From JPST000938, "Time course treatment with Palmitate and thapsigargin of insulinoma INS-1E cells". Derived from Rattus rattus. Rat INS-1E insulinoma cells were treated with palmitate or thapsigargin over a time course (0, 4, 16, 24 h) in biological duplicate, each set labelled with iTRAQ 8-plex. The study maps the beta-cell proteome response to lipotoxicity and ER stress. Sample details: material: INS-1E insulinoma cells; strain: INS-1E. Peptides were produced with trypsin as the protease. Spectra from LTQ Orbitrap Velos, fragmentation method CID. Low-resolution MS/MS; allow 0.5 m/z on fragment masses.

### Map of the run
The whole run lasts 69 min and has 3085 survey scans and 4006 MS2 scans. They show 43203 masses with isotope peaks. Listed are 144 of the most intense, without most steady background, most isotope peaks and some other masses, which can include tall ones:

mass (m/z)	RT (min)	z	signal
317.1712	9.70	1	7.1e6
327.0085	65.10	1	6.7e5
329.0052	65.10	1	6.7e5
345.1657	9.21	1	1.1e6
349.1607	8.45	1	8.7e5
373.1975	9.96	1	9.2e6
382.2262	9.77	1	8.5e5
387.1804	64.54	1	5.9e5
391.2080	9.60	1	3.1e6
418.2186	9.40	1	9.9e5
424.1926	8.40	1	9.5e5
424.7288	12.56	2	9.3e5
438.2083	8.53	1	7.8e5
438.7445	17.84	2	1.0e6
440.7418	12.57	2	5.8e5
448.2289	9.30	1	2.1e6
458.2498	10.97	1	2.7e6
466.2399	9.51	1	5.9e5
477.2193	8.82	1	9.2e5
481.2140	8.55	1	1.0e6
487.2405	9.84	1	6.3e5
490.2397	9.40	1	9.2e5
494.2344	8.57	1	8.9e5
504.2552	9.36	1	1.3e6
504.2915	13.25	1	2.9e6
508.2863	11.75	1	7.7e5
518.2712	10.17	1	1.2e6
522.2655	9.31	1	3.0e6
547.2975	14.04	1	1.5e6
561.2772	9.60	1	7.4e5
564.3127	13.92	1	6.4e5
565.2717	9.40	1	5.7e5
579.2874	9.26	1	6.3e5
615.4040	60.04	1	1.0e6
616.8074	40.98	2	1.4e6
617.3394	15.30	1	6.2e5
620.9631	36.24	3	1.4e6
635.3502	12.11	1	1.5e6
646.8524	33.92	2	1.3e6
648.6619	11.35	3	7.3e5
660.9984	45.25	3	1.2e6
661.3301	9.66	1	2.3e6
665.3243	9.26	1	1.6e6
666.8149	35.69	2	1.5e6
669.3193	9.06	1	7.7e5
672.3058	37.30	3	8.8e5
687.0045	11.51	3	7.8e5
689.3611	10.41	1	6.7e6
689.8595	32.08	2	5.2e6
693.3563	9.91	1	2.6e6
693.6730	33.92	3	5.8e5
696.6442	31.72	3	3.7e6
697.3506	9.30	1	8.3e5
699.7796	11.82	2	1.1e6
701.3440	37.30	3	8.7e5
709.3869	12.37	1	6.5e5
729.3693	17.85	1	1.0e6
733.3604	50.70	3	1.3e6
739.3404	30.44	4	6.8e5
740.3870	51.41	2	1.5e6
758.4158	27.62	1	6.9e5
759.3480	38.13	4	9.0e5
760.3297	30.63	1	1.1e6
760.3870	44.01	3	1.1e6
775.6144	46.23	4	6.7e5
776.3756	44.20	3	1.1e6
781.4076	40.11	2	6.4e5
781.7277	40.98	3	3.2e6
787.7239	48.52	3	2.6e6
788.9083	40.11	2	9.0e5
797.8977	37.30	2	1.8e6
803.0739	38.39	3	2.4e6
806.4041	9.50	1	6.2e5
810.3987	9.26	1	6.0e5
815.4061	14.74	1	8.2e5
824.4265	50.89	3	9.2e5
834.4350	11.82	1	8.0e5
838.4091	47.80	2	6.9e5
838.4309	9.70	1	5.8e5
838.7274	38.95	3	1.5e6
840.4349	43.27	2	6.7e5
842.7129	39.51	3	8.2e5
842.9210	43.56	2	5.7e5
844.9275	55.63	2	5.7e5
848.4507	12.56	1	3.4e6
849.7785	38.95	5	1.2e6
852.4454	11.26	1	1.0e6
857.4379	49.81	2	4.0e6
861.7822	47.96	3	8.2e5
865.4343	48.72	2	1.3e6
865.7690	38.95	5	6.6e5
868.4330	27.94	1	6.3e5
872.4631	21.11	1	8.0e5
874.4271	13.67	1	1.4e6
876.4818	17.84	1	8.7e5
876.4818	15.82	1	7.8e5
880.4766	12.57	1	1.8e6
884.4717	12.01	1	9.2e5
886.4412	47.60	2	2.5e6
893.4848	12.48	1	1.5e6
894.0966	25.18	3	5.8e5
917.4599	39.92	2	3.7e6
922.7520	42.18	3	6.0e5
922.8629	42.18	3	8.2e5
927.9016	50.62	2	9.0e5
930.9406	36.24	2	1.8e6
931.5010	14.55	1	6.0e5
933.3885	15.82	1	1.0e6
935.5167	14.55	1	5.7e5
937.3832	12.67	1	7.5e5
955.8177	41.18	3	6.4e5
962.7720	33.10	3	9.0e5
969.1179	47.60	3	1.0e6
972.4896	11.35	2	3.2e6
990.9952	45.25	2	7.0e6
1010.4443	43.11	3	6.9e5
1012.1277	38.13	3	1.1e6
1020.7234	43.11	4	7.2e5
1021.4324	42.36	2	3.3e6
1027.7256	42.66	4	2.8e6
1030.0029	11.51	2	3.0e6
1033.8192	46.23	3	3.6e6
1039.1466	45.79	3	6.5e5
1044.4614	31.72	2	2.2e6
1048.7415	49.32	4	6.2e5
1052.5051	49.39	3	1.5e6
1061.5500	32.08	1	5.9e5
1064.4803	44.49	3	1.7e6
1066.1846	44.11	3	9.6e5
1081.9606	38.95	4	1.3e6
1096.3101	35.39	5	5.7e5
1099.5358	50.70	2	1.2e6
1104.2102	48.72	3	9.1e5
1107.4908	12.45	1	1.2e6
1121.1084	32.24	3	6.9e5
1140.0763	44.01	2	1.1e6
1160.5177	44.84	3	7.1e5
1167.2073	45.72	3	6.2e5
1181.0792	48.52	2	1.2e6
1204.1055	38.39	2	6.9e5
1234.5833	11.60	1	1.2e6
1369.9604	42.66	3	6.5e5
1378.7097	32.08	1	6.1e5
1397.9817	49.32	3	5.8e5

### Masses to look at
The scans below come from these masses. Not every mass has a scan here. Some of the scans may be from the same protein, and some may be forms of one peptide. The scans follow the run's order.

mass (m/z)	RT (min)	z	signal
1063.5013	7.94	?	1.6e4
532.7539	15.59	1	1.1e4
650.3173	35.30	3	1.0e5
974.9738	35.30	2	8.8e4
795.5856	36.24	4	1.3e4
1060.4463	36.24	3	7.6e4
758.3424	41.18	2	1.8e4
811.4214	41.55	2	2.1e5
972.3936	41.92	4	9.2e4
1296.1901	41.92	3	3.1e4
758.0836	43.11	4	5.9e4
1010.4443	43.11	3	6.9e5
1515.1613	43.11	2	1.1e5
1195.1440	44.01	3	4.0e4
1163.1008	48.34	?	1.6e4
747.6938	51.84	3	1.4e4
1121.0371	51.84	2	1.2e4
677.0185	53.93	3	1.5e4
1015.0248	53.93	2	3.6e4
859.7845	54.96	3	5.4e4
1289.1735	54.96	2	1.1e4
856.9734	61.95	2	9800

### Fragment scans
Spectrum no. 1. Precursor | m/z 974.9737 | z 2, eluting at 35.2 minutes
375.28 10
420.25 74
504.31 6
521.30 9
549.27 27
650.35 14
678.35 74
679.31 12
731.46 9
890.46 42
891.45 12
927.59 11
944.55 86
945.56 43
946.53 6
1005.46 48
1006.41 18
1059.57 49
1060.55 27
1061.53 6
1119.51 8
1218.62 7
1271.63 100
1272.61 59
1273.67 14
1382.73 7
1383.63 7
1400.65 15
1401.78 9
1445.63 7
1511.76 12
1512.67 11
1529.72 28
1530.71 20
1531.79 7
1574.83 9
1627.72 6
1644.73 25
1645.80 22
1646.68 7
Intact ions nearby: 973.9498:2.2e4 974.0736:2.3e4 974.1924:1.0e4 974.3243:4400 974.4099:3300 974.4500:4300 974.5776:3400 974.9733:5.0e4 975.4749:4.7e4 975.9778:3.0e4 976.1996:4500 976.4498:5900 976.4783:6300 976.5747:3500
Annotated peaks: 375.28 -> y3 +ISR; 504.31 -> y4 +E; 731.46 -> y6 +NI; 944.55 -> y8 +NV; 1059.57 -> y9 +D; 1271.63 -> y11 +PD; 1400.65 -> y12 +E; 1529.72 -> y13 +E; 420.25 -> b1 +(itraq8)-D; 549.27 -> b2 +E; 678.35 -> b3 +E; 890.46 -> b5 +PD; 1005.46 -> b6 +D; 1119.51 -> b7 +N; 1218.62 -> b8 +V; 1445.63 -> b10 +NI; 1574.83 -> b11 +E; 927.59 -> y8-NH3; 1382.73 -> y12-H2O; 1383.63 -> y12-NH3; 1511.76 -> y13-H2O; 521.30 -> a2; 650.35 -> a3; 679.31 -> b3 13C; 891.45 -> b5 13C; 945.56 -> y8 13C; 1006.41 -> b6 13C; 1060.55 -> y9 13C; 1272.61 -> y11 13C; 1401.78 -> y12 13C; 1530.71 -> y13 13C
Peptide: (itraq8)-DEEPDDNVNIEISR - 99%
From: Similar to human chromosome 5 open reading frame 15 (C10h5orf15, D3ZQ77, Rattus norvegicus)

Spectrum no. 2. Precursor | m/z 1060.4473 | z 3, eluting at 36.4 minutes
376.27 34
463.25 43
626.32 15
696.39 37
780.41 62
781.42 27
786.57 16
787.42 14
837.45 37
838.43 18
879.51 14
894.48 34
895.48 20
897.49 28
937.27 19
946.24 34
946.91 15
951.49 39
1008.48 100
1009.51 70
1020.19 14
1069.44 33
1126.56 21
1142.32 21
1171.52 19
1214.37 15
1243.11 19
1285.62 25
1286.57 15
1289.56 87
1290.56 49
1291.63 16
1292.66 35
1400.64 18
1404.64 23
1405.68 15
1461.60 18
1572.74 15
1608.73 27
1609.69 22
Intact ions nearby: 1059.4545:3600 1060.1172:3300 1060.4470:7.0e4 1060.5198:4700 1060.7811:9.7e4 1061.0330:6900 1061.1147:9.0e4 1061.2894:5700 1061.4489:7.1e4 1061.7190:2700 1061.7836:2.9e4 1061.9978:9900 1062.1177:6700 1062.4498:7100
Annotated peaks: 376.27 -> y4; 463.25 -> y5 +S; 626.32 -> y6 +Y; 780.41 -> y8 +PG; 837.45 -> y9 +G; 894.48 -> y10 +G; 951.49 -> y11 +G; 1008.48 -> y12 +G; 1171.52 -> y13 +Y; 1285.62 -> y15 +GG; 1400.64 -> y16 +D; 786.57 -> y18(2+) +GN; 946.24 -> y21(2+) +N(deam)GF; 1142.32 -> y25(2+); 1214.37 -> y27(2+) +GS; 696.39 -> b5; 897.49 -> b8 +GGS; 1069.44 -> b10 +GD; 1126.56 -> b11 +G; 1289.56 -> b12 +Y; 1404.64 -> b13 +N(deam); 1461.60 -> b14 +G; 1608.73 -> b15 +F; 879.51 -> b8-H2O or y20-H2O(2+); 781.42 -> y8 13C; 838.43 -> y9 13C; 895.48 -> y10 13C; 1009.51 -> y12 13C; 1286.57 -> y15 13C; 1290.56 -> b12 13C; 1405.68 -> b13 13C; 1609.69 -> b15 13C
Peptide: (itraq8)-GGGGYGGSGDGYN(deam)GFGNDGGYGGGGPGYSGGSR - 85%; else (itraq8)-GGGGYGGSGDGYNGFGN(deam)DGGYGGGGPGYSGGSR - 5%
The doubt is over which residue is modified.
From: Heterogeneous nuclear ribonucleoprotein A1 (Hnrnpa1, A6KD00, Rattus norvegicus)

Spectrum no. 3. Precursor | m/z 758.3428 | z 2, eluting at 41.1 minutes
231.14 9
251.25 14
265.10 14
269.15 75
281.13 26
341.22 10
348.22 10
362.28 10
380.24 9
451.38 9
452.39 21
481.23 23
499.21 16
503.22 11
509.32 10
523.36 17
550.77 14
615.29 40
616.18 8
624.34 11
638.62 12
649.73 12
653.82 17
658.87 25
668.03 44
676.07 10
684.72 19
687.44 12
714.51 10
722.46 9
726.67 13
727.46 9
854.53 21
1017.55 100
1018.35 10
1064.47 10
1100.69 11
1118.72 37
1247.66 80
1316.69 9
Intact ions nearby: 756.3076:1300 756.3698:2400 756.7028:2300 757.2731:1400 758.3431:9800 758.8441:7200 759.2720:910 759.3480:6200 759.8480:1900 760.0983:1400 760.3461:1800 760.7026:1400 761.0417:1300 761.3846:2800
Annotated peaks: 269.15 -> y2 +SY; 499.21 -> y4 +TE; 1064.47 -> y9; 452.39 -> b1 +(itraq8)-F; 523.36 -> b2 +A; 854.53 -> b5 +DDT; 1017.55 -> b6 +Y; 1118.72 -> b7 +T; 1247.66 -> b8 +E; 251.25 -> y2-H2O; 380.24 -> y3-H2O; 481.23 -> y4-H2O; 1100.69 -> b7-H2O; 1316.69 -> b9-H2O; 1018.35 -> b6 13C
Peptide: (itraq8)-FADDTYTESY - 99%
From: Ras-related protein Rab-1A (Rab1A, Q6NYB7, Rattus norvegicus) (or a close relative)

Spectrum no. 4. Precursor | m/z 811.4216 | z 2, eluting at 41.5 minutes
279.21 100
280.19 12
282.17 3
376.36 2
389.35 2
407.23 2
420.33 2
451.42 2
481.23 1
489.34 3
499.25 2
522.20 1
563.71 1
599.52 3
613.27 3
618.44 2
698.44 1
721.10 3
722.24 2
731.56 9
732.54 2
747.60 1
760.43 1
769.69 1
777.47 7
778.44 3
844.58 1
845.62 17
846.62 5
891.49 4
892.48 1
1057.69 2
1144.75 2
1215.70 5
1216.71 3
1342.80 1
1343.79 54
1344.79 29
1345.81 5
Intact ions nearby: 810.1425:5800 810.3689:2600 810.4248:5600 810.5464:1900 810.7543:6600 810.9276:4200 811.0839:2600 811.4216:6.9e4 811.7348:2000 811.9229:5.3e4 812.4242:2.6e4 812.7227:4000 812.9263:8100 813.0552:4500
Annotated peaks: 279.21 -> y2 +PY; 407.23 -> y3 +Q; 777.47 -> y7; 891.49 -> y8 +N; 376.36 -> b1 +(itraq8)-A; 489.34 -> b2 +I; 618.44 -> b3 +E; 731.56 -> b4 +I; 845.62 -> b5 +N; 1057.69 -> b7 +PD; 1144.75 -> b8 +S; 1215.70 -> b9 +A; 1343.79 -> b10 +Q; 732.54 -> b4 13C; 778.44 -> y7 13C; 846.62 -> b5 13C; 892.48 -> y8 13C; 1216.71 -> b9 13C; 1344.79 -> b10 13C
Peptide: (itraq8)-AIEINPDSAQPY - 99%
From: Hsc70-interacting protein (St13, P50503, Rattus norvegicus)

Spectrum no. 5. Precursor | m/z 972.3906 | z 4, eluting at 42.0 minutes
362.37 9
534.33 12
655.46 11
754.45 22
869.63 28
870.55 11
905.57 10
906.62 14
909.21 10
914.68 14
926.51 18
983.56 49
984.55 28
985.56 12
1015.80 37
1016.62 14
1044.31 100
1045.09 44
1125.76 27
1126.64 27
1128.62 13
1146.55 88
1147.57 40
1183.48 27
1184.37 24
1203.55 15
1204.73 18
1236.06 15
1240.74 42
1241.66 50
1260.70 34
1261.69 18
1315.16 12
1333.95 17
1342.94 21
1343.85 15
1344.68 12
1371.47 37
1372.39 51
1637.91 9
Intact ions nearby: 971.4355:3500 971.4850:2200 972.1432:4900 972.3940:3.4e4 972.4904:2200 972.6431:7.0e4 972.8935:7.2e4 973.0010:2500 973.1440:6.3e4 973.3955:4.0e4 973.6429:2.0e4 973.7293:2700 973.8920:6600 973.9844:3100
Annotated peaks: 905.57 -> y15(2+); 1015.80 -> y17(2+) +GY; 1044.31 -> y18(2+) +G; 1125.76 -> y19(2+) +Y; 1240.74 -> y21(2+) +DD; 1342.94 -> y23(2+) +GF; 1371.47 -> y24(2+) +G; 914.68 -> y24(3+); 362.37 -> b1 +(itraq8)-G; 534.33 -> b3 +GD; 754.45 -> b5 +GY; 869.63 -> b6 +D; 926.51 -> b7 +G; 983.56 -> b8 +G; 1146.55 -> b9 +Y; 1203.55 -> b10 +G; 1260.70 -> b11 +G; 1637.91 -> b14 +FDD; 1128.62 -> b9-H2O; 870.55 -> b6 13C; 984.55 -> b8 13C; 1147.57 -> b9 13C; 1261.69 -> b11 13C
Peptide: (itraq8)-GGDGYDGGYGGFDDYGGYNNYGYGNDGFDDRM(ox)R - 90%
From: Heterogeneous nuclear ribonucleoprotein H3 (Hnrnph3, D4ABK7, Rattus norvegicus)

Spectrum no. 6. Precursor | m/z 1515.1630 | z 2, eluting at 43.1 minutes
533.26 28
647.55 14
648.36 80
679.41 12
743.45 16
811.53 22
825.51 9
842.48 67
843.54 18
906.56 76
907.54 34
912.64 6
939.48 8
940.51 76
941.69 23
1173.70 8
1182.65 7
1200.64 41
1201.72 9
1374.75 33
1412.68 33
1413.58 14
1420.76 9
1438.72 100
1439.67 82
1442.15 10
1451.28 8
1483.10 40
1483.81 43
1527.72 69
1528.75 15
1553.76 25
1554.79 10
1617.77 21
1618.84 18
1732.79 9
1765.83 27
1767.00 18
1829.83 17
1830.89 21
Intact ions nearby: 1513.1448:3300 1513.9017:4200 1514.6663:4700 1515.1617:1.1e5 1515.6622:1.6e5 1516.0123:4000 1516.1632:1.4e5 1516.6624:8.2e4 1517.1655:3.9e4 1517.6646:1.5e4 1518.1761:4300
Annotated peaks: 743.45 -> y6; 906.56 -> y7 +Y; 1617.77 -> y14; 1732.79 -> y15 +D; 1829.83 -> y16 +P; 533.26 -> b2 +(itraq8)-VE; 648.36 -> b3 +D; 811.53 -> b4 +Y; 940.51 -> b5 +E; 1200.64 -> b7 +PY; 1412.68 -> b9 +PD; 1527.72 -> b10 +D; 1182.65 -> b7-H2O; 912.64 -> a5; 907.54 -> y7 13C; 941.69 -> b5 13C; 1201.72 -> b7 13C; 1413.58 -> b9 13C; 1528.75 -> b10 13C; 1618.84 -> y14 13C; 1830.89 -> y16 13C
Peptide: (itraq8)-VEDYEPYPDDGM(ox)GYGDYPM(ox)LPNR - 90%
From: NADH dehydrogenase [ubiquinone] 1 beta subcomplex subunit 8, mitochondrial (Ndufb8, B2RYS8, Rattus norvegicus)

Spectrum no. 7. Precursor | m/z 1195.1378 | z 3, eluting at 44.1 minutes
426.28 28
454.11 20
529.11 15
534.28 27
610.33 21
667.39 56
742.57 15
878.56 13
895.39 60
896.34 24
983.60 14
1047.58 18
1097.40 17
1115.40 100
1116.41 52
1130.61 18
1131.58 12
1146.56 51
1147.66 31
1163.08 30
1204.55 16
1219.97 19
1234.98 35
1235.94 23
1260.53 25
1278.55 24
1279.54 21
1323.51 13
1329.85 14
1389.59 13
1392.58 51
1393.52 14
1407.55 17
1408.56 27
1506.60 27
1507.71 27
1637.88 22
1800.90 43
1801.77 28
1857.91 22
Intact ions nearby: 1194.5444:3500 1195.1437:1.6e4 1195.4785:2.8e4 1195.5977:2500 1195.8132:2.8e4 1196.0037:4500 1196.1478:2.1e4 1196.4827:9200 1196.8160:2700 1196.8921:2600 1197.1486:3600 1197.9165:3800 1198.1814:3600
Relative to scan 5, the neutral mass is about 303.14 Da lighter. The peaks in common include scan 5's b3, b8, b9 and b11.
Annotated peaks: 895.39 -> y8; 1115.40 -> y10 +GY; 1278.55 -> y11 +Y; 1392.58 -> y12 +N; 1506.60 -> y13 +N; 1329.85 -> y24(2+); 534.28 -> b3 +(itraq8)-GGD; 983.60 -> b8; 1146.56 -> b9 +Y; 1260.53 -> b11 +GG; 1407.55 -> b12 +F; 1800.90 -> b15 +DDY; 1857.91 -> b16 +G; 1234.98 -> b21(2+); 1097.40 -> y10-H2O; 1389.59 -> b12-H2O; 896.34 -> y8 13C; 1116.41 -> y10 13C; 1147.66 -> b9 13C; 1279.54 -> y11 13C; 1393.52 -> y12 13C; 1507.71 -> y13 13C; 1801.77 -> b15 13C
Peptide: (itraq8)-GGDGYDGGYGGFDDYGGYNNYGYGNDGFDDR - 90%
From: Heterogeneous nuclear ribonucleoprotein H3 (Hnrnph3, D4ABK7, Rattus norvegicus)

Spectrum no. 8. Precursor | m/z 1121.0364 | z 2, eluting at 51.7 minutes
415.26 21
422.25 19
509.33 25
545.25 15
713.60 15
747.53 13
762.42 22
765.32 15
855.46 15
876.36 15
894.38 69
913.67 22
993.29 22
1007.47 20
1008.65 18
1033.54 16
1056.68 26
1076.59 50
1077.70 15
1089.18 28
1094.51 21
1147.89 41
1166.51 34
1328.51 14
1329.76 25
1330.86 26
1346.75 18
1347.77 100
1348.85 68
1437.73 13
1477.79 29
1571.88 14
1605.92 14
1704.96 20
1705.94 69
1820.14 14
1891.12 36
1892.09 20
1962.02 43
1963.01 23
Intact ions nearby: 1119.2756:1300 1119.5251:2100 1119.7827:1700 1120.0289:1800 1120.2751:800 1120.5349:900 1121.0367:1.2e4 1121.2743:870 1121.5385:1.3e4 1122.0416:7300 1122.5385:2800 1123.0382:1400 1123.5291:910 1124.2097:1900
Annotated peaks: 422.25 -> y4; 765.32 -> y7 +EVD; 894.38 -> y8 +E; 1094.51 -> y10 +TV; 1328.51 -> y12 +YA; 509.33 -> b2 +(itraq8)-GF; 713.60 -> b4 +GF; 913.67 -> b6 +VT; 1076.59 -> b7 +Y; 1347.77 -> b10 +ATV; 1605.92 -> b12 +EE; 1704.96 -> b13 +V; 1891.12 -> b15 +DA; 1962.02 -> b16 +A; 876.36 -> y8-H2O; 1329.76 -> b10-H2O; 1077.70 -> b7 13C; 1348.85 -> b10 13C; 1892.09 -> b15 13C; 1963.01 -> b16 13C
Peptide: (itraq8)-GFGFVTYATVEEVDAAM(ox)N - 99%
From: Heterogeneous nuclear ribonucleoprotein A1 (Hnrnpa1, A6KD00, Rattus norvegicus)

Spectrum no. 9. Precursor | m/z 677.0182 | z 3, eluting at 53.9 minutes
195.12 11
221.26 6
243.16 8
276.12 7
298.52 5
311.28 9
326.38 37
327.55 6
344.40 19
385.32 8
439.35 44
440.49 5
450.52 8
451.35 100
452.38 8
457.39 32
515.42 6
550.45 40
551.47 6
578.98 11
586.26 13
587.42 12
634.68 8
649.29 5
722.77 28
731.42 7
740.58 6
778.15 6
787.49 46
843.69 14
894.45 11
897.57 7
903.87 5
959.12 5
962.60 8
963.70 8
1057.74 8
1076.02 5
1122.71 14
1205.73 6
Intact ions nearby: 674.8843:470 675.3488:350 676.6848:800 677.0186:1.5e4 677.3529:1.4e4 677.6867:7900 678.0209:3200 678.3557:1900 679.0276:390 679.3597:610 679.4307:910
Annotated peaks: 451.35 -> y1 +K(itraq8); 550.45 -> y2 +V; 649.29 -> y8(2+); 722.77 -> y9(2+) +F; 843.69 -> y11(2+) +LE; 894.45 -> y12(2+) +T; 243.16 -> b2 +(ac)-AE; 344.40 -> b3 +T; 457.39 -> b4 +L; 586.26 -> b5 +E; 962.60 -> b8 +FND; 740.58 -> b12(2+); 778.15 -> y10-H2O(2+); 439.35 -> b4-H2O; 731.42 -> b12-H2O(2+); 440.49 -> b4-H2O 13C; 452.38 -> y1 13C; 551.47 -> y2 13C
Peptide: (ac)-AETLEFNDIFQEVK(itraq8) - 99%
From: FACT complex subunit SSRP1 (Ssrp1, Q04931, Rattus norvegicus)

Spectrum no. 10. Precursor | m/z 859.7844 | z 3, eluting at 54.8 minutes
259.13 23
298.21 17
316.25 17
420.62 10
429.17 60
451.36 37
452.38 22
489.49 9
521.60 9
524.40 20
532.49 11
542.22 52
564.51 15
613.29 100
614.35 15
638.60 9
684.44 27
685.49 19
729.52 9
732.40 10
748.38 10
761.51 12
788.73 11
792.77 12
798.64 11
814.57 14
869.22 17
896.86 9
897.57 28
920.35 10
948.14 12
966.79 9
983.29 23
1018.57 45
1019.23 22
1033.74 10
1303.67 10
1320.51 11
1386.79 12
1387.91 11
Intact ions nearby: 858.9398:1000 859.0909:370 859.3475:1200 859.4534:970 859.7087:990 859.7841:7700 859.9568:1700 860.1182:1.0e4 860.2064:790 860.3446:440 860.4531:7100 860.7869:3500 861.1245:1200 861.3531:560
Annotated peaks: 451.36 -> y1 +K(itraq8); 564.51 -> y2 +L; 792.77 -> y4 +EV; 1033.74 -> y6 +LQ; 983.29 -> y16(2+); 1018.57 -> y17(2+) +A; 429.17 -> b4; 542.22 -> b5 +I; 613.29 -> b6 +A; 684.44 -> b7 +A; 798.64 -> b9 +GG; 897.57 -> b10 +V; 524.40 -> b5-H2O; 614.35 -> b6 13C
Peptide: (ac)-AEEGIAAGGVM(ox)DVNTALQEVLK(itraq8) - 99%
From: Small ribosomal subunit protein eS12 (Rps12, P63324, Rattus norvegicus)

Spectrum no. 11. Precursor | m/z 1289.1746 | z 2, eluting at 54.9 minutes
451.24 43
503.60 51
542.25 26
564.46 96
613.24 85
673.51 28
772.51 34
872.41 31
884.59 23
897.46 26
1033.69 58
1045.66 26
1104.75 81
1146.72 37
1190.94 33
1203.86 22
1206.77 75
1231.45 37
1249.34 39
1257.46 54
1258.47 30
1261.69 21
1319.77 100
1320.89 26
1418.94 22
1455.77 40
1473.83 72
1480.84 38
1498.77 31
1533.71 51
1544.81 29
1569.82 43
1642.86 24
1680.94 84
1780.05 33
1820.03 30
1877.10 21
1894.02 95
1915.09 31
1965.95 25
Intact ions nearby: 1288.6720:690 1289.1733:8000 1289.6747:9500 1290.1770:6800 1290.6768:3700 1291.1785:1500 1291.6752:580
The same neutral mass as scan 10, in a different charge state and at about the same time. The peaks in common include scan 10's b5, b6, b10, y1, y2 and y6.
Annotated peaks: 451.24 -> y1 +K(itraq8); 564.46 -> y2 +L; 1033.69 -> y6; 1104.75 -> y7 +A; 1319.77 -> y9 +NT; 1418.94 -> y10 +V; 1533.71 -> y11 +D; 1680.94 -> y12 +M(ox); 1780.05 -> y13 +V; 1894.02 -> y15 +GG; 542.25 -> b5; 613.24 -> b6 +A; 897.46 -> b10; 1544.81 -> b16; 1820.03 -> y14-NH3; 1877.10 -> y15-NH3; 1320.89 -> y9 13C
Peptide: (ac)-AEEGIAAGGVM(ox)DVNTALQEVLK(itraq8) - 99%
From: Small ribosomal subunit protein eS12 (Rps12, P63324, Rattus norvegicus)

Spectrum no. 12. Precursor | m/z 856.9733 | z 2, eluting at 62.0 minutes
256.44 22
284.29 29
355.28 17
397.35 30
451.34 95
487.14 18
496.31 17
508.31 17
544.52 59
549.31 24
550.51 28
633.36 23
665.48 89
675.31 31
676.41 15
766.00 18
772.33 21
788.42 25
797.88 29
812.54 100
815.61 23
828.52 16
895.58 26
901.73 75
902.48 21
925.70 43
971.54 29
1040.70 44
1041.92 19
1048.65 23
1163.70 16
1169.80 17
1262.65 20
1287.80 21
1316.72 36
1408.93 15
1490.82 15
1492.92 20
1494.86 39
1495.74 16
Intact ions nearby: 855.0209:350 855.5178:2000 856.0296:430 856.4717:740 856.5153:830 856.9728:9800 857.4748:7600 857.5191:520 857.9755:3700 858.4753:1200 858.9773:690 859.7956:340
Annotated peaks: 451.34 -> y1 +K(itraq8); 550.51 -> y2 +V; 665.48 -> y3 +D; 812.54 -> y4 +F; 925.70 -> y5 +I; 1040.70 -> y6 +D; 1169.80 -> y7 +E; 1316.72 -> y8 +F; 772.33 -> y10(2+) +IL; 284.29 -> b3 +(ac)-AGI; 397.35 -> b4 +L; 544.52 -> b5 +F; 788.42 -> b7 +ED; 901.73 -> b8 +I; 1048.65 -> b9 +F; 1163.70 -> b10 +D; 1262.65 -> b11 +V
Peptide: (ac)-AGILFEDIFDVK(itraq8) - 99%
From: DNA-directed RNA polymerases I, II, and III subunit RPABC3 (Polr2h, A6JS83, Rattus norvegicus)

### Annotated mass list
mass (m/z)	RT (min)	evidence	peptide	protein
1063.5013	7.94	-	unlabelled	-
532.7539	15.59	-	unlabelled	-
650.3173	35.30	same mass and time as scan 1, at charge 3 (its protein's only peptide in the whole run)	(itraq8)-DEEPDDNVNIEISR	C10h5orf15 (rests on one peptide)
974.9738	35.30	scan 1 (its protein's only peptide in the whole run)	(itraq8)-DEEPDDNVNIEISR	C10h5orf15 (rests on one peptide)
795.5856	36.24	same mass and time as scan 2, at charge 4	(itraq8)-GGGGYGGSGDGYN(deam)GFGNDGGYGGGGPGYSGGSR (site uncertain)	Hnrnpa1
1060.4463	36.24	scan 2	(itraq8)-GGGGYGGSGDGYN(deam)GFGNDGGYGGGGPGYSGGSR (site uncertain)	Hnrnpa1
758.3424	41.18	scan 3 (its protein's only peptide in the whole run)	(itraq8)-FADDTYTESY	Rab1A (or a close relative) (rests on one peptide)
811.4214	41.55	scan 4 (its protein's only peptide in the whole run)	(itraq8)-AIEINPDSAQPY	St13 (rests on one peptide)
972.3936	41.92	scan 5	(itraq8)-GGDGYDGGYGGFDDYGGYNNYGYGNDGFDDRM(ox)R	Hnrnph3
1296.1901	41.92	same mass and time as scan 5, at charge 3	(itraq8)-GGDGYDGGYGGFDDYGGYNNYGYGNDGFDDRM(ox)R	Hnrnph3
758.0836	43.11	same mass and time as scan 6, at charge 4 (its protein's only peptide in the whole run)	(itraq8)-VEDYEPYPDDGM(ox)GYGDYPM(ox)LPNR	Ndufb8 (rests on one peptide)
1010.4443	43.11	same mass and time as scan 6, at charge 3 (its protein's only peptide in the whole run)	(itraq8)-VEDYEPYPDDGM(ox)GYGDYPM(ox)LPNR	Ndufb8 (rests on one peptide)
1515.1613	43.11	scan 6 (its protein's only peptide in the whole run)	(itraq8)-VEDYEPYPDDGM(ox)GYGDYPM(ox)LPNR	Ndufb8 (rests on one peptide)
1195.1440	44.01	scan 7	(itraq8)-GGDGYDGGYGGFDDYGGYNNYGYGNDGFDDR	Hnrnph3
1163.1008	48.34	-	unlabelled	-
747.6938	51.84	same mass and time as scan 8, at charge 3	(itraq8)-GFGFVTYATVEEVDAAM(ox)N	Hnrnpa1
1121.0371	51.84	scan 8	(itraq8)-GFGFVTYATVEEVDAAM(ox)N	Hnrnpa1
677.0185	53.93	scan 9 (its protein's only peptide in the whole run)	(ac)-AETLEFNDIFQEVK(itraq8)	Ssrp1 (rests on one peptide)
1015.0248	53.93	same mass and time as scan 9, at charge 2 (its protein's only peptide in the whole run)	(ac)-AETLEFNDIFQEVK(itraq8)	Ssrp1 (rests on one peptide)
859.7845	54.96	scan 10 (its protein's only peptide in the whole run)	(ac)-AEEGIAAGGVM(ox)DVNTALQEVLK(itraq8)	Rps12 (rests on one peptide)
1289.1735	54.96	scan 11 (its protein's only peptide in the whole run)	(ac)-AEEGIAAGGVM(ox)DVNTALQEVLK(itraq8)	Rps12 (rests on one peptide)
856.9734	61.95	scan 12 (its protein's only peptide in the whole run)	(ac)-AGILFEDIFDVK(itraq8)	Polr2h (rests on one peptide)

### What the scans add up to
- Scans 2 and 8: 2 peptides of Heterogeneous nuclear ribonucleoprotein A1 (Hnrnpa1, A6KD00, Rattus norvegicus). These scans cover residues 56-73 and 233-265 of its 373 residues.
- Scans 5 and 7: 2 peptides of Heterogeneous nuclear ribonucleoprotein H3 (Hnrnph3, D4ABK7, Rattus norvegicus). These scans cover residues 139-171 of its 346 residues.